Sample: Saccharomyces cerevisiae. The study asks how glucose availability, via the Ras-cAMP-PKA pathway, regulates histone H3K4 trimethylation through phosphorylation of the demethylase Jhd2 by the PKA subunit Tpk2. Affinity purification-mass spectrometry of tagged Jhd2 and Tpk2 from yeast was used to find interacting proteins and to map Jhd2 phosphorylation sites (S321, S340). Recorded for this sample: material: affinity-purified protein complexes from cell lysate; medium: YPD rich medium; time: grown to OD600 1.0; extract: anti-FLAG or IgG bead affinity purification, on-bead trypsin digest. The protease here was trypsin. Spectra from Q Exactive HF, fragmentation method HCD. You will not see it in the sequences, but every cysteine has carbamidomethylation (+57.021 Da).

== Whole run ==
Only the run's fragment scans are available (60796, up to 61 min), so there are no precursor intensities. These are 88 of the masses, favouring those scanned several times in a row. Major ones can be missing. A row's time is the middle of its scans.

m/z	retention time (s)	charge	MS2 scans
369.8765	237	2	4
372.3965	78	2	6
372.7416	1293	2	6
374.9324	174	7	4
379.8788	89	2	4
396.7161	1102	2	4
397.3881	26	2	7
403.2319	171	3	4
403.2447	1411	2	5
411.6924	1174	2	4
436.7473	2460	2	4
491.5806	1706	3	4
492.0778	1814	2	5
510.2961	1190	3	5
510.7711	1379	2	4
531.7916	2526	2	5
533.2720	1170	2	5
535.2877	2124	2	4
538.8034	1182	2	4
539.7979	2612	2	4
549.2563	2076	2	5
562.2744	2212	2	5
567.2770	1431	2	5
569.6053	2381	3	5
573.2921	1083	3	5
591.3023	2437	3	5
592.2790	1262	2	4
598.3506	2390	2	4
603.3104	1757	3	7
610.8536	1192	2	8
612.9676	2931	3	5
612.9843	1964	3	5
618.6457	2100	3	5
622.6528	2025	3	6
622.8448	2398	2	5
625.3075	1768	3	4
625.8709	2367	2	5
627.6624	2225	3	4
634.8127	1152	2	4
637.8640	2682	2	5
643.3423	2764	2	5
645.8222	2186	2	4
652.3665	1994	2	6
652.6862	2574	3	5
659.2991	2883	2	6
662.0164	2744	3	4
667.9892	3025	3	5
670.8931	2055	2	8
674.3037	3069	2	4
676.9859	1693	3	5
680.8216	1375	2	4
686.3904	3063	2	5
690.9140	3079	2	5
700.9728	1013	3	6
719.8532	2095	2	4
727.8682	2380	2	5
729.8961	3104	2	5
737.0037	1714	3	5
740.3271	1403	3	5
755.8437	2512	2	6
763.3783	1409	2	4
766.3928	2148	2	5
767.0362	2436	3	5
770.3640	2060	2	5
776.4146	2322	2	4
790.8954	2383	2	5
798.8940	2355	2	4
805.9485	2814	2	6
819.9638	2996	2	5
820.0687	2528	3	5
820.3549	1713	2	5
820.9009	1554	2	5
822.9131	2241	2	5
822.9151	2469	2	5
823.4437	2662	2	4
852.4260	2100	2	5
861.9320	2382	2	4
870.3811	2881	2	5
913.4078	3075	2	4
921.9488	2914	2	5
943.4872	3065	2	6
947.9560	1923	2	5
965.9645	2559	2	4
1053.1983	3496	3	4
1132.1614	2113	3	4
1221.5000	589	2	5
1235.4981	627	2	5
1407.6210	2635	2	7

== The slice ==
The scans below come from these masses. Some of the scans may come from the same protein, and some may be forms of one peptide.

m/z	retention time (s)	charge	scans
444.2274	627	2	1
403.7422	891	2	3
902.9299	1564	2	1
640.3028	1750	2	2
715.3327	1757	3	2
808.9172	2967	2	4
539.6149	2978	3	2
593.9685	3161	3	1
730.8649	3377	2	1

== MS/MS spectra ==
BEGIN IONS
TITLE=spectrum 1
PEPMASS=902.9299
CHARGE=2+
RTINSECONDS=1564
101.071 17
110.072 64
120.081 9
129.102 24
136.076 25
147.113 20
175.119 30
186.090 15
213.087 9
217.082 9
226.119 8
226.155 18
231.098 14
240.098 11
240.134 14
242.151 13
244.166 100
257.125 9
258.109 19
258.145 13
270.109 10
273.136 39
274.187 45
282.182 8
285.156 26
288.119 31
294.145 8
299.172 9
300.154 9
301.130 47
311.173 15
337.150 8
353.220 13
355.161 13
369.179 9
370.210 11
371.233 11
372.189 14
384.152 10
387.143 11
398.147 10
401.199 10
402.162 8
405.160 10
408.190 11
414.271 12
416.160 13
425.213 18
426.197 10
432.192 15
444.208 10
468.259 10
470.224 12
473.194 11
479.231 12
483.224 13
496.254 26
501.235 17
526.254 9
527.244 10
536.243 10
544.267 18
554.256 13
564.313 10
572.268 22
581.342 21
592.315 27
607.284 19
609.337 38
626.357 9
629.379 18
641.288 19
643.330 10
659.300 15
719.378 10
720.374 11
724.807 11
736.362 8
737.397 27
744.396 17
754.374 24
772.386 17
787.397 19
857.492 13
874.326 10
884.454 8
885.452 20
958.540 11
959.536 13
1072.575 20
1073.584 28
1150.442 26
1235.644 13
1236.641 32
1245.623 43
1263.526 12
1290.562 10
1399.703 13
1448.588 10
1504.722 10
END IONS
Fragment ions: y1 (147.113) | y2 (244.166) | y4 (414.271) | y13 (1504.722) | b2 (301.130) | b3 (416.160) | b7 (874.326) | b9 (1150.442) | b10 (1263.526) | b12++ (724.807) | y1-H2O (129.102) | y2-H2O (226.155) | b3-H2O (398.147) | a2 (273.136) | internal IQG (299.172) | imm(Q) (101.071) | imm(H) (110.072) | imm(F) (120.081) | imm(Y) (136.076)
Ranked matches:
1) HYDTENNFEIQGLPK, probability 99%

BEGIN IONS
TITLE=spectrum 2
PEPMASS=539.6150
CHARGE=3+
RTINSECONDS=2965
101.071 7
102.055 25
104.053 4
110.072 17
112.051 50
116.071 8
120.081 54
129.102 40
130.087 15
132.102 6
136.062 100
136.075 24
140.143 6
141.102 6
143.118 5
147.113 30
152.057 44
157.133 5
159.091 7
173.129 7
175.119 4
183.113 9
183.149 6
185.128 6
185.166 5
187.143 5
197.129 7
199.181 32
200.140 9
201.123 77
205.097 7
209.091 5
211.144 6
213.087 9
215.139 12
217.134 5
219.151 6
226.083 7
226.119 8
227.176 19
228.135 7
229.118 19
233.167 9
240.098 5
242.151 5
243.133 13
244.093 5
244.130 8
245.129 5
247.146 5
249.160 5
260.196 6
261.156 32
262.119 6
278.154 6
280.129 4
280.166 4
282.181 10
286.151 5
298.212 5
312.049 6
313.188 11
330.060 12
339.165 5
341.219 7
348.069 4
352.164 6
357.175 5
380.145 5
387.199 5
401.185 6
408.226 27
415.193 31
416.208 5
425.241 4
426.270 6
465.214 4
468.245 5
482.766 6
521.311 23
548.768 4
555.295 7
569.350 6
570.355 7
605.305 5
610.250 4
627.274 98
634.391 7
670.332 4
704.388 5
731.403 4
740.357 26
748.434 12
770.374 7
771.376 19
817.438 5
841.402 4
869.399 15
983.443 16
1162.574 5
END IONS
Fragment ions: y1 (147.113) | y2 (261.156) | y3 (408.226) | y4 (521.311) | y5 (634.391) | y6 (748.434) | b2 (286.151) | b3 (415.193) | b5 (627.274) | b6 (740.357) | b7 (869.399) | b8 (983.443) | b9++ (548.768) | b10++ (605.305) | y1-H2O (129.102) | y1-NH3 (130.087) | y2-NH3 (244.130) | y6-NH3 (731.403) | b5-NH3 (610.250) | b11-NH3++ (670.332) | a3 (387.199) | a7 (841.402) | internal LEN-H2O (339.165) | internal NLL (341.219) | internal LEN (357.175) | imm(E) (102.055) | imm(F) (120.081)
Ranked matches:
1) REEPDLENLLFNK, probability 99%

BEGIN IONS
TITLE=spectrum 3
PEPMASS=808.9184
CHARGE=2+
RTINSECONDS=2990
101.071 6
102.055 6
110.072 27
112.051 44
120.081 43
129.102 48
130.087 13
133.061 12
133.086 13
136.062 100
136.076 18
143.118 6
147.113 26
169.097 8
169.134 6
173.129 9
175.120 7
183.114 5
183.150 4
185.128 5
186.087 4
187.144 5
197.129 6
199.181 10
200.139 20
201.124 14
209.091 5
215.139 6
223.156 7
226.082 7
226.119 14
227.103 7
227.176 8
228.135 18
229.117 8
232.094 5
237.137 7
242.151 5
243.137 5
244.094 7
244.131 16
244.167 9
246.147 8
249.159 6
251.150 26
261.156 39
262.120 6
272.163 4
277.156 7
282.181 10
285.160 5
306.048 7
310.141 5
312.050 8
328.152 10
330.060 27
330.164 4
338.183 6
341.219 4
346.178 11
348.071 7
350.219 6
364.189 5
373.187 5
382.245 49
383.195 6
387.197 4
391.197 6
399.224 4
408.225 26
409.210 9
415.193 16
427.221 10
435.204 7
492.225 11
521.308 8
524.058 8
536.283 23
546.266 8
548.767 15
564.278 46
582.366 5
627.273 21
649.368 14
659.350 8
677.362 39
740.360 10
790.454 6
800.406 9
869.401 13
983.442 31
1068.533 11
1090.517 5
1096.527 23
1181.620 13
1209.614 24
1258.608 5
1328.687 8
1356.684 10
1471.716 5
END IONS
The same neutral mass as scan 2, in a different charge state and at about the same time. Recurring here: that scan's b6, b7, b8, b9++, y1, y2, y3 and y4.
Fragment ions: y1 (147.113) | y2 (261.156) | y3 (408.225) | y4 (521.308) | b3 (415.193) | b5 (627.273) | b6 (740.360) | b7 (869.401) | b7++ (435.204) | b8 (983.442) | b8++ (492.225) | b9 (1096.527) | b9++ (548.767) | b10 (1209.614) | b11 (1356.684) | y1-H2O (129.102) | y1-NH3 (130.087) | y2-NH3 (244.131) | y3-NH3 (391.197) | a3 (387.197) | a9 (1068.533) | a10 (1181.620) | a11 (1328.687) | parent-NH3++ (800.406) | internal NLL (341.219) | imm(E) (102.055) | imm(F) (120.081)
Ranked matches:
1) REEPDLENLLFNK, probability 99%

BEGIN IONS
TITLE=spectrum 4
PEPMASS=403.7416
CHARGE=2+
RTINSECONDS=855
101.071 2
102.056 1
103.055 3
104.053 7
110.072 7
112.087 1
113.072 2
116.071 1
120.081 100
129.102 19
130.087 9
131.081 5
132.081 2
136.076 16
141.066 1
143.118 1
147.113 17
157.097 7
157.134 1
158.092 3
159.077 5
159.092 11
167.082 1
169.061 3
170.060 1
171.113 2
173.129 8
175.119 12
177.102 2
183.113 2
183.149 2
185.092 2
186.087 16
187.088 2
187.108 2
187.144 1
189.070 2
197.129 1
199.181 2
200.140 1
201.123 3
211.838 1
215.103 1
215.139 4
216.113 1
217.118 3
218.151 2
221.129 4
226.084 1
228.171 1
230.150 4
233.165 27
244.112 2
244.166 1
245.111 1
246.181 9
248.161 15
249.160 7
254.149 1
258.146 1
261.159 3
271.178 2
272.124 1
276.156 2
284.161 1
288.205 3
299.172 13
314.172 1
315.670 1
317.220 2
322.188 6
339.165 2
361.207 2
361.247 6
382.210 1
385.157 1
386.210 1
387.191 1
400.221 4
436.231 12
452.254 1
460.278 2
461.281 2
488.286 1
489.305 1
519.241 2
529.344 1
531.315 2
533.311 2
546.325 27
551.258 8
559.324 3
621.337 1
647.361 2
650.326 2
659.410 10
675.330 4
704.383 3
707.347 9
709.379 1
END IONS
Fragment ions: y1 (147.113) | y2 (248.161) | y3 (361.247) | y4 (489.305) | y5 (546.325) | y6 (659.410) | b2 (261.159) | b5 (559.324) | y1-H2O (129.102) | y1-NH3 (130.087) | y2-H2O (230.150) | a2 (233.165) | internal LG-CO (143.118) | internal GQ-CO (158.092) | internal LG (171.113) | internal GQ (186.087) | internal IT-CO (187.144) | internal IT-H2O (197.129) | internal IT (215.139) | internal LGQ (299.172) | internal GQIT (400.221) | imm(Q) (101.071) | imm(F) (120.081)
Ranked matches:
1) FLGQITK, probability 99%

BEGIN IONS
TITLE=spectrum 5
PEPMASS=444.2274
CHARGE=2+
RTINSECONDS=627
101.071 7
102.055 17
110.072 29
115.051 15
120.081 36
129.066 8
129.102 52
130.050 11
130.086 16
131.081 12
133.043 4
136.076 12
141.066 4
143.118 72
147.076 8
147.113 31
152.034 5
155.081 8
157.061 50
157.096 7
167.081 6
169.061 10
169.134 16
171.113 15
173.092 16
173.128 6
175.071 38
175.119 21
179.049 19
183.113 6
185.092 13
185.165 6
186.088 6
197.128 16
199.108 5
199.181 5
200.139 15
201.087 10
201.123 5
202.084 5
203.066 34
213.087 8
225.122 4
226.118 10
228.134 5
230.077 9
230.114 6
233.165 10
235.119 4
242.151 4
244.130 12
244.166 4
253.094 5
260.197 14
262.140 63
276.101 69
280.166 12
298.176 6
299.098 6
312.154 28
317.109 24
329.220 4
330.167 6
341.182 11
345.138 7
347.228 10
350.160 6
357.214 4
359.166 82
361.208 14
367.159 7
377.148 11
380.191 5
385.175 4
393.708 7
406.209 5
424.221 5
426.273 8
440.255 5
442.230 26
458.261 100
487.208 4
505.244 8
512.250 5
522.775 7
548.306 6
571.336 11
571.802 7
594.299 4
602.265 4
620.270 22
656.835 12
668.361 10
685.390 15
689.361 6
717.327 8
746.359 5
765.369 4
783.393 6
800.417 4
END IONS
Fragment ions: y1 (147.113) | y2 (262.140) | y3 (361.208) | y4 (458.261) | y6 (685.390) | y7 (800.417) | b2 (203.066) | b3 (317.109) | y1-H2O (129.102) | y1-NH3 (130.086) | y2-H2O (244.130) | y4-H2O (440.255) | y6-NH3 (668.361) | y7-NH3 (783.393) | b3-H2O (299.098) | a2 (175.071) | internal PVD (312.154)
Ranked matches:
1) SDNLPVDK, probability 99%

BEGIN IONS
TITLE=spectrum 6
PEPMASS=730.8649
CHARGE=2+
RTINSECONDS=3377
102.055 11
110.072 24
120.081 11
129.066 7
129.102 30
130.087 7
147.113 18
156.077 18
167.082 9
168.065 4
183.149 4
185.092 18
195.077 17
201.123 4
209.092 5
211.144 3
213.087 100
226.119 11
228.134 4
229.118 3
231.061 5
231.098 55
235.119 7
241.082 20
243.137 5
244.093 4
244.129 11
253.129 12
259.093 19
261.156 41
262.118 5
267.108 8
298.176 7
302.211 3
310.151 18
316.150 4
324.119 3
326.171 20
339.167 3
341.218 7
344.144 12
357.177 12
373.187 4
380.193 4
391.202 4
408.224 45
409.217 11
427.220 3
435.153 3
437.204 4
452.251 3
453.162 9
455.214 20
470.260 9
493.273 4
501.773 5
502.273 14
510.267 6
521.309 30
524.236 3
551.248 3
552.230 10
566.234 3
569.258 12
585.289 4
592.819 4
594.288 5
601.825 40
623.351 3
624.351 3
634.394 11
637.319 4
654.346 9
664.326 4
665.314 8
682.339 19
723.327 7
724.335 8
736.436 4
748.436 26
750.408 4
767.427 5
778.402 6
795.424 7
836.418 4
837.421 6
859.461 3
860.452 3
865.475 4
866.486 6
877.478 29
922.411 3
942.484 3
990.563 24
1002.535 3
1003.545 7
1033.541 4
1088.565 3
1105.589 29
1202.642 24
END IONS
Relative to scan 3, the neutral mass is about 156.11 Da lighter. Shared peaks include that scan's y1, y2, y3 and y4. Shifted by that mass: that scan's b3 to 259.093 (b2 here).
Fragment ions: y1 (147.113) | y2 (261.156) | y3 (408.224) | y4 (521.309) | y5 (634.394) | y6 (748.436) | y7 (877.478) | y8 (990.563) | y9 (1105.589) | y10 (1202.642) | y10++ (601.825) | b2 (259.093) | y1-H2O (129.102) | y1-NH3 (130.087) | y2-NH3 (244.129) | y3-NH3 (391.202) | y7-H2O (859.461) | y7-NH3 (860.452) | y9-NH3 (1088.565) | y10-H2O++ (592.819) | b2-H2O (241.082) | b4-H2O (453.162) | b8-H2O (922.411) | a1 (102.055) | a2 (231.098) | internal PD-CO (185.092) | internal DL-CO (201.123) | internal PD (213.087) | internal NL (228.134) | internal DL (229.118) | internal EN (244.093) | internal FN (262.118) | internal PDL (326.171) | internal LEN-H2O (339.167) | internal NLL (341.218) | internal LEN (357.177) | internal EPDL (455.214) | internal LENL (470.260) | internal PDLEN (569.258) | internal PDLENL (682.339) | imm(F) (120.081)
Ranked matches:
1) EEPDLENLLFNK, probability 99%

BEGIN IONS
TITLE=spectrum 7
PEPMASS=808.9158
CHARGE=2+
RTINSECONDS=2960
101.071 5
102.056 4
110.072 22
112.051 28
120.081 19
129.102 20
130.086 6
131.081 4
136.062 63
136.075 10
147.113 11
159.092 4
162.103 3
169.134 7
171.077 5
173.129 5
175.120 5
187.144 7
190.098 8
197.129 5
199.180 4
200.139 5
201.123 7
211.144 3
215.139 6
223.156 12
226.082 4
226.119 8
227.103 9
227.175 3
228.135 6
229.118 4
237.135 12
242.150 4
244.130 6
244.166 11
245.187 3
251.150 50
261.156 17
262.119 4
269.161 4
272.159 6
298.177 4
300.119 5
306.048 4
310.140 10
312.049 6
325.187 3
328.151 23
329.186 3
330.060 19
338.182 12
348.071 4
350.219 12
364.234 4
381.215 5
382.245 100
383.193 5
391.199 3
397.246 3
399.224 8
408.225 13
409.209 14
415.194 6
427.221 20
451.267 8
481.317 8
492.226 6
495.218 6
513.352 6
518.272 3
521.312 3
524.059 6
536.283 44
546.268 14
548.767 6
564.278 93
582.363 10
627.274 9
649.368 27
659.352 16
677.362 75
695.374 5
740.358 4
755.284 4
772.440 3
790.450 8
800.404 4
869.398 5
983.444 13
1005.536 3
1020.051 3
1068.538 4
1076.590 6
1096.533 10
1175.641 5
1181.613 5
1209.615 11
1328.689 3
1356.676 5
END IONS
Same precursor as scan 3 and at about the same time. Shared peaks include that scan's b9, b9++, b10, b11, y1, y2, y3 and y4.
Fragment ions: y1 (147.113) | y2 (261.156) | y3 (408.225) | y4 (521.312) | b3 (415.194) | b5 (627.274) | b6 (740.358) | b7 (869.398) | b8 (983.444) | b8++ (492.226) | b9 (1096.533) | b9++ (548.767) | b10 (1209.615) | b11 (1356.676) | y1-H2O (129.102) | y1-NH3 (130.086) | y2-NH3 (244.130) | y3-NH3 (391.199) | b4-NH3 (495.218) | a9 (1068.538) | a10 (1181.613) | a11 (1328.689) | parent-NH3++ (800.404) | imm(E) (102.056) | imm(F) (120.081)
Ranked matches:
1) REEPDLENLLFNK, probability 90%

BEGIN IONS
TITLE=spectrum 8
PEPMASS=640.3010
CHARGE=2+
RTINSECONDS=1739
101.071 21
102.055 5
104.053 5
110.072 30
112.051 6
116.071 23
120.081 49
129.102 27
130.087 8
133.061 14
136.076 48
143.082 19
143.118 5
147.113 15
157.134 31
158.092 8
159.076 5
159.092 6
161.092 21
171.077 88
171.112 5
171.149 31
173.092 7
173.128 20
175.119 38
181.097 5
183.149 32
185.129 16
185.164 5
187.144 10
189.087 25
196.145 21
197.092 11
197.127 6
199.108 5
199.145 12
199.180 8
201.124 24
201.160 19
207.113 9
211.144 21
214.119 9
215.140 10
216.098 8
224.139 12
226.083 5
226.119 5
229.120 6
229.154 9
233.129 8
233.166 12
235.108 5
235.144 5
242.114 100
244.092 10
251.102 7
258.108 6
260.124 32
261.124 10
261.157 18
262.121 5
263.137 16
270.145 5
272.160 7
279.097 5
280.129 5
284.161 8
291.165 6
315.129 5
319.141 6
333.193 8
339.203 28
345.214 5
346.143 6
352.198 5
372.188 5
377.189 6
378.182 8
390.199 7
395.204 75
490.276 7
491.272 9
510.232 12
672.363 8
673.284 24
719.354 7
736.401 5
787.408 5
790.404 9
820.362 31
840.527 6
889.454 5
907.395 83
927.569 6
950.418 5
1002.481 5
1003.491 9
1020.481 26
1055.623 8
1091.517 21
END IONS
Fragment ions: y1 (175.119) | y3 (395.204) | y4 (510.232) | y6 (820.362) | y7 (907.395) | y8 (1020.481) | y9 (1091.517) | b2 (189.087) | b3 (260.124) | y1-NH3 (158.092) | y3-NH3 (378.182) | b2-H2O (171.077) | b3-H2O (242.114) | a2 (161.092) | internal AL-CO (157.134) | internal TA (173.092) | internal LS-CO (173.128) | internal AL (185.129) | internal LS (201.124) | internal SF-CO (207.113) | internal SF (235.108) | internal YD-CO (251.102) | internal ALS (272.160) | internal YD (279.097) | imm(F) (120.081) | imm(Y) (136.076)
Ranked matches:
1) STALSFYDGYR, probability 99%

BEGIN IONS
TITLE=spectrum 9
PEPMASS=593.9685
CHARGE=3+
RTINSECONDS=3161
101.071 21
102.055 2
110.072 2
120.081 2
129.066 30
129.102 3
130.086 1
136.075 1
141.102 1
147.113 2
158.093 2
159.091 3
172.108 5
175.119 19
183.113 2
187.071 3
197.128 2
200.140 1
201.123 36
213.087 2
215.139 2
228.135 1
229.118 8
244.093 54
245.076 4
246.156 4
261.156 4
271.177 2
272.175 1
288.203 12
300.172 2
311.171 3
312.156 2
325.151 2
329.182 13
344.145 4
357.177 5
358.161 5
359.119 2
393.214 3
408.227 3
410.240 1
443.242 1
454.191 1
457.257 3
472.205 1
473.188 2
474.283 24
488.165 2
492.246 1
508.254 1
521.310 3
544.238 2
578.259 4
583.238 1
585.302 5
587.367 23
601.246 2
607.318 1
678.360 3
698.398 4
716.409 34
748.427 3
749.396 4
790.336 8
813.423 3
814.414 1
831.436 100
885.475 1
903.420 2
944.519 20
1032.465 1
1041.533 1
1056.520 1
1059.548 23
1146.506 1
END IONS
Relative to scan 2, the neutral mass is about 163.06 Da heavier. Recurring here: scan 2's y1, y2, y3 and y4. Shifted by that mass: that scan's b3 to 578.259 (b4 here), b5 to 790.336 (b6 here), b6 to 903.420 (b7 here), b7 to 1032.465 (b8 here), b8 to 1146.506 (b9 here).
Fragment ions: y1 (147.113) | y2 (261.156) | y3 (408.227) | y4 (521.310) | b4 (578.259) | b6 (790.336) | b7 (903.420) | b8 (1032.465) | b9 (1146.506) | y1-H2O (129.102) | y1-NH3 (130.086) | imm(E) (102.055) | imm(F) (120.081) | imm(Y) (136.075)
Ranked matches:
1) YREEPDLENLLFNK, probability 90%

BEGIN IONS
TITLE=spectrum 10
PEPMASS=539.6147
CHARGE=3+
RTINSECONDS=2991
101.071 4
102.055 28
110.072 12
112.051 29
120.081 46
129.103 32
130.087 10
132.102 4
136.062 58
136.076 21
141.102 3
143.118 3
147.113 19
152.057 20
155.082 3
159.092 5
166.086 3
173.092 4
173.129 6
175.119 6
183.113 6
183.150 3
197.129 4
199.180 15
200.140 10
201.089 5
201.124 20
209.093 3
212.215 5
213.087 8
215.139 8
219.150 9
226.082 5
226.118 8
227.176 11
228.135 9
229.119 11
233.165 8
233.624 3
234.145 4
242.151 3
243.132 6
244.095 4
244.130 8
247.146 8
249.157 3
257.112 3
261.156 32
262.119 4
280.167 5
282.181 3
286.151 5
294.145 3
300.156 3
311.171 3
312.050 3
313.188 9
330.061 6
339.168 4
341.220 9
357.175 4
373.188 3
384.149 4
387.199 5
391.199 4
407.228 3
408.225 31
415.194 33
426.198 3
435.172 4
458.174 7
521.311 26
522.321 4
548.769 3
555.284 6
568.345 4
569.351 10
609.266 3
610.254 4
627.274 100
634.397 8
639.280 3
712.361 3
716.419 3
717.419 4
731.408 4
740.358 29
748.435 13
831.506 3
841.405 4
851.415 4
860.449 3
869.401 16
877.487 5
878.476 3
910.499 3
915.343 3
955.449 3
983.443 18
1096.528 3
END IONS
Same neutral mass as scan 3, in a different charge state and at about the same time. Shared peaks include scan 3's b7, b8, b9, b9++, y1, y2, y3 and y4.
Fragment ions: y1 (147.113) | y2 (261.156) | y3 (408.225) | y4 (521.311) | y5 (634.397) | y6 (748.435) | b2 (286.151) | b3 (415.194) | b5 (627.274) | b6 (740.358) | b7 (869.401) | b8 (983.443) | b9 (1096.528) | b9++ (548.769) | y1-H2O (129.103) | y1-NH3 (130.087) | y2-NH3 (244.130) | y3-NH3 (391.199) | y6-NH3 (731.408) | y7-NH3 (860.449) | b5-H2O (609.266) | b7-H2O++ (426.198) | a3 (387.199) | a6 (712.361) | a7 (841.405) | a8 (955.449) | internal LL-CO (199.180) | internal NL-CO (200.140) | internal DL-CO (201.124) | internal PD (213.087) | internal LE-CO (215.139) | internal EN-H2O (226.082) | internal LL (227.176) | internal NL (228.135) | internal DL (229.119) | internal LE (243.132) | internal EN (244.095) | internal FN (262.119) | internal LEN-H2O (339.168) | internal NLL (341.220) | internal LEN (357.175) | imm(E) (102.055) | imm(F) (120.081)
Ranked matches:
1) REEPDLENLLFNK, probability 99%

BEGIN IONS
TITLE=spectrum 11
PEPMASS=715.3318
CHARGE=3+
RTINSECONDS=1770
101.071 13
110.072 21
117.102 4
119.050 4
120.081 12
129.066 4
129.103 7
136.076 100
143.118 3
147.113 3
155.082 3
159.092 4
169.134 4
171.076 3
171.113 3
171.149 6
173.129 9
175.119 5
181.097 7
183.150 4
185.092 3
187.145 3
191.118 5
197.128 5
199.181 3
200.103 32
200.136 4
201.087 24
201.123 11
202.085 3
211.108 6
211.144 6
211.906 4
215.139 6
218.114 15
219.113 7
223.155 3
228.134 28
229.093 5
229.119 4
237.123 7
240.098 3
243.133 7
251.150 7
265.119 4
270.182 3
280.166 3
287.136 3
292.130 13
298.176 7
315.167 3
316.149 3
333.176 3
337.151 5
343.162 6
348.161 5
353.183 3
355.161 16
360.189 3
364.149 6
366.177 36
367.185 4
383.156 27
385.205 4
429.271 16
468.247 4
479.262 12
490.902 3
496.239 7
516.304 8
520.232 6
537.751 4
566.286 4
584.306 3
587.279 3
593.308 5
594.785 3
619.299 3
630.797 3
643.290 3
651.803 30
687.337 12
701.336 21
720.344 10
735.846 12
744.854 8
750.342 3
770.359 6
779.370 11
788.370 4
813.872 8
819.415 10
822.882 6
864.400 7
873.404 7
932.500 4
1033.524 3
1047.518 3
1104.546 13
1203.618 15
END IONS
Fragment ions: y2 (218.114) | b2 (229.119) | b3 (366.177) | b4 (479.262) | b5 (593.308) | b11++ (594.785) | b12++ (651.803) | b13++ (701.336) | b14++ (744.854) | b15++ (788.370) | y2-H2O (200.103) | y2-NH3 (201.087) | y3-NH3 (364.149) | b2-H2O (211.108) | b12-NH3++ (643.290) | b14-H2O++ (735.846) | b16-H2O++ (822.882) | b17-H2O++ (873.404) | a2 (201.123) | internal IH-CO (223.155) | internal IN (228.134) | internal GGN (229.093) | internal TY-CO (237.123) | internal IH (251.150) | internal TY (265.119) | internal YQ (292.130) | imm(Q) (101.071) | imm(H) (110.072) | imm(Y) (136.076) | imm(W) (159.092)
Ranked matches:
1) DIHINWTGHGGNVSSSTYQA, probability 99%

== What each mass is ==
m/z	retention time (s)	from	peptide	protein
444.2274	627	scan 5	SDNLPVDK	GND1
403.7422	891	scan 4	FLGQITK	GND1
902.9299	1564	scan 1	HYDTENNFEIQGLPK	CTR1
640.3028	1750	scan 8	STALSFYDGYR	GND1
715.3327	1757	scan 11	DIHINWTGHGGNVSSSTYQA	GND1
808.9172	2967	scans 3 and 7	REEPDLENLLFNK	GND1
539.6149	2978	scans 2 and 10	REEPDLENLLFNK	GND1
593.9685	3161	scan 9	YREEPDLENLLFNK	GND1
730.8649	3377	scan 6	EEPDLENLLFNK	GND1

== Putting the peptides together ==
- Scans 2, 3, 4, 5, 6, 7, 8, 9, 10 and 11: 7 peptides of 6-phosphogluconate dehydrogenase, decarboxylating 1 (GND1, P38720). These scans cover residues 371-377, 379-392, 423-433 and 462-489 of its 489 residues.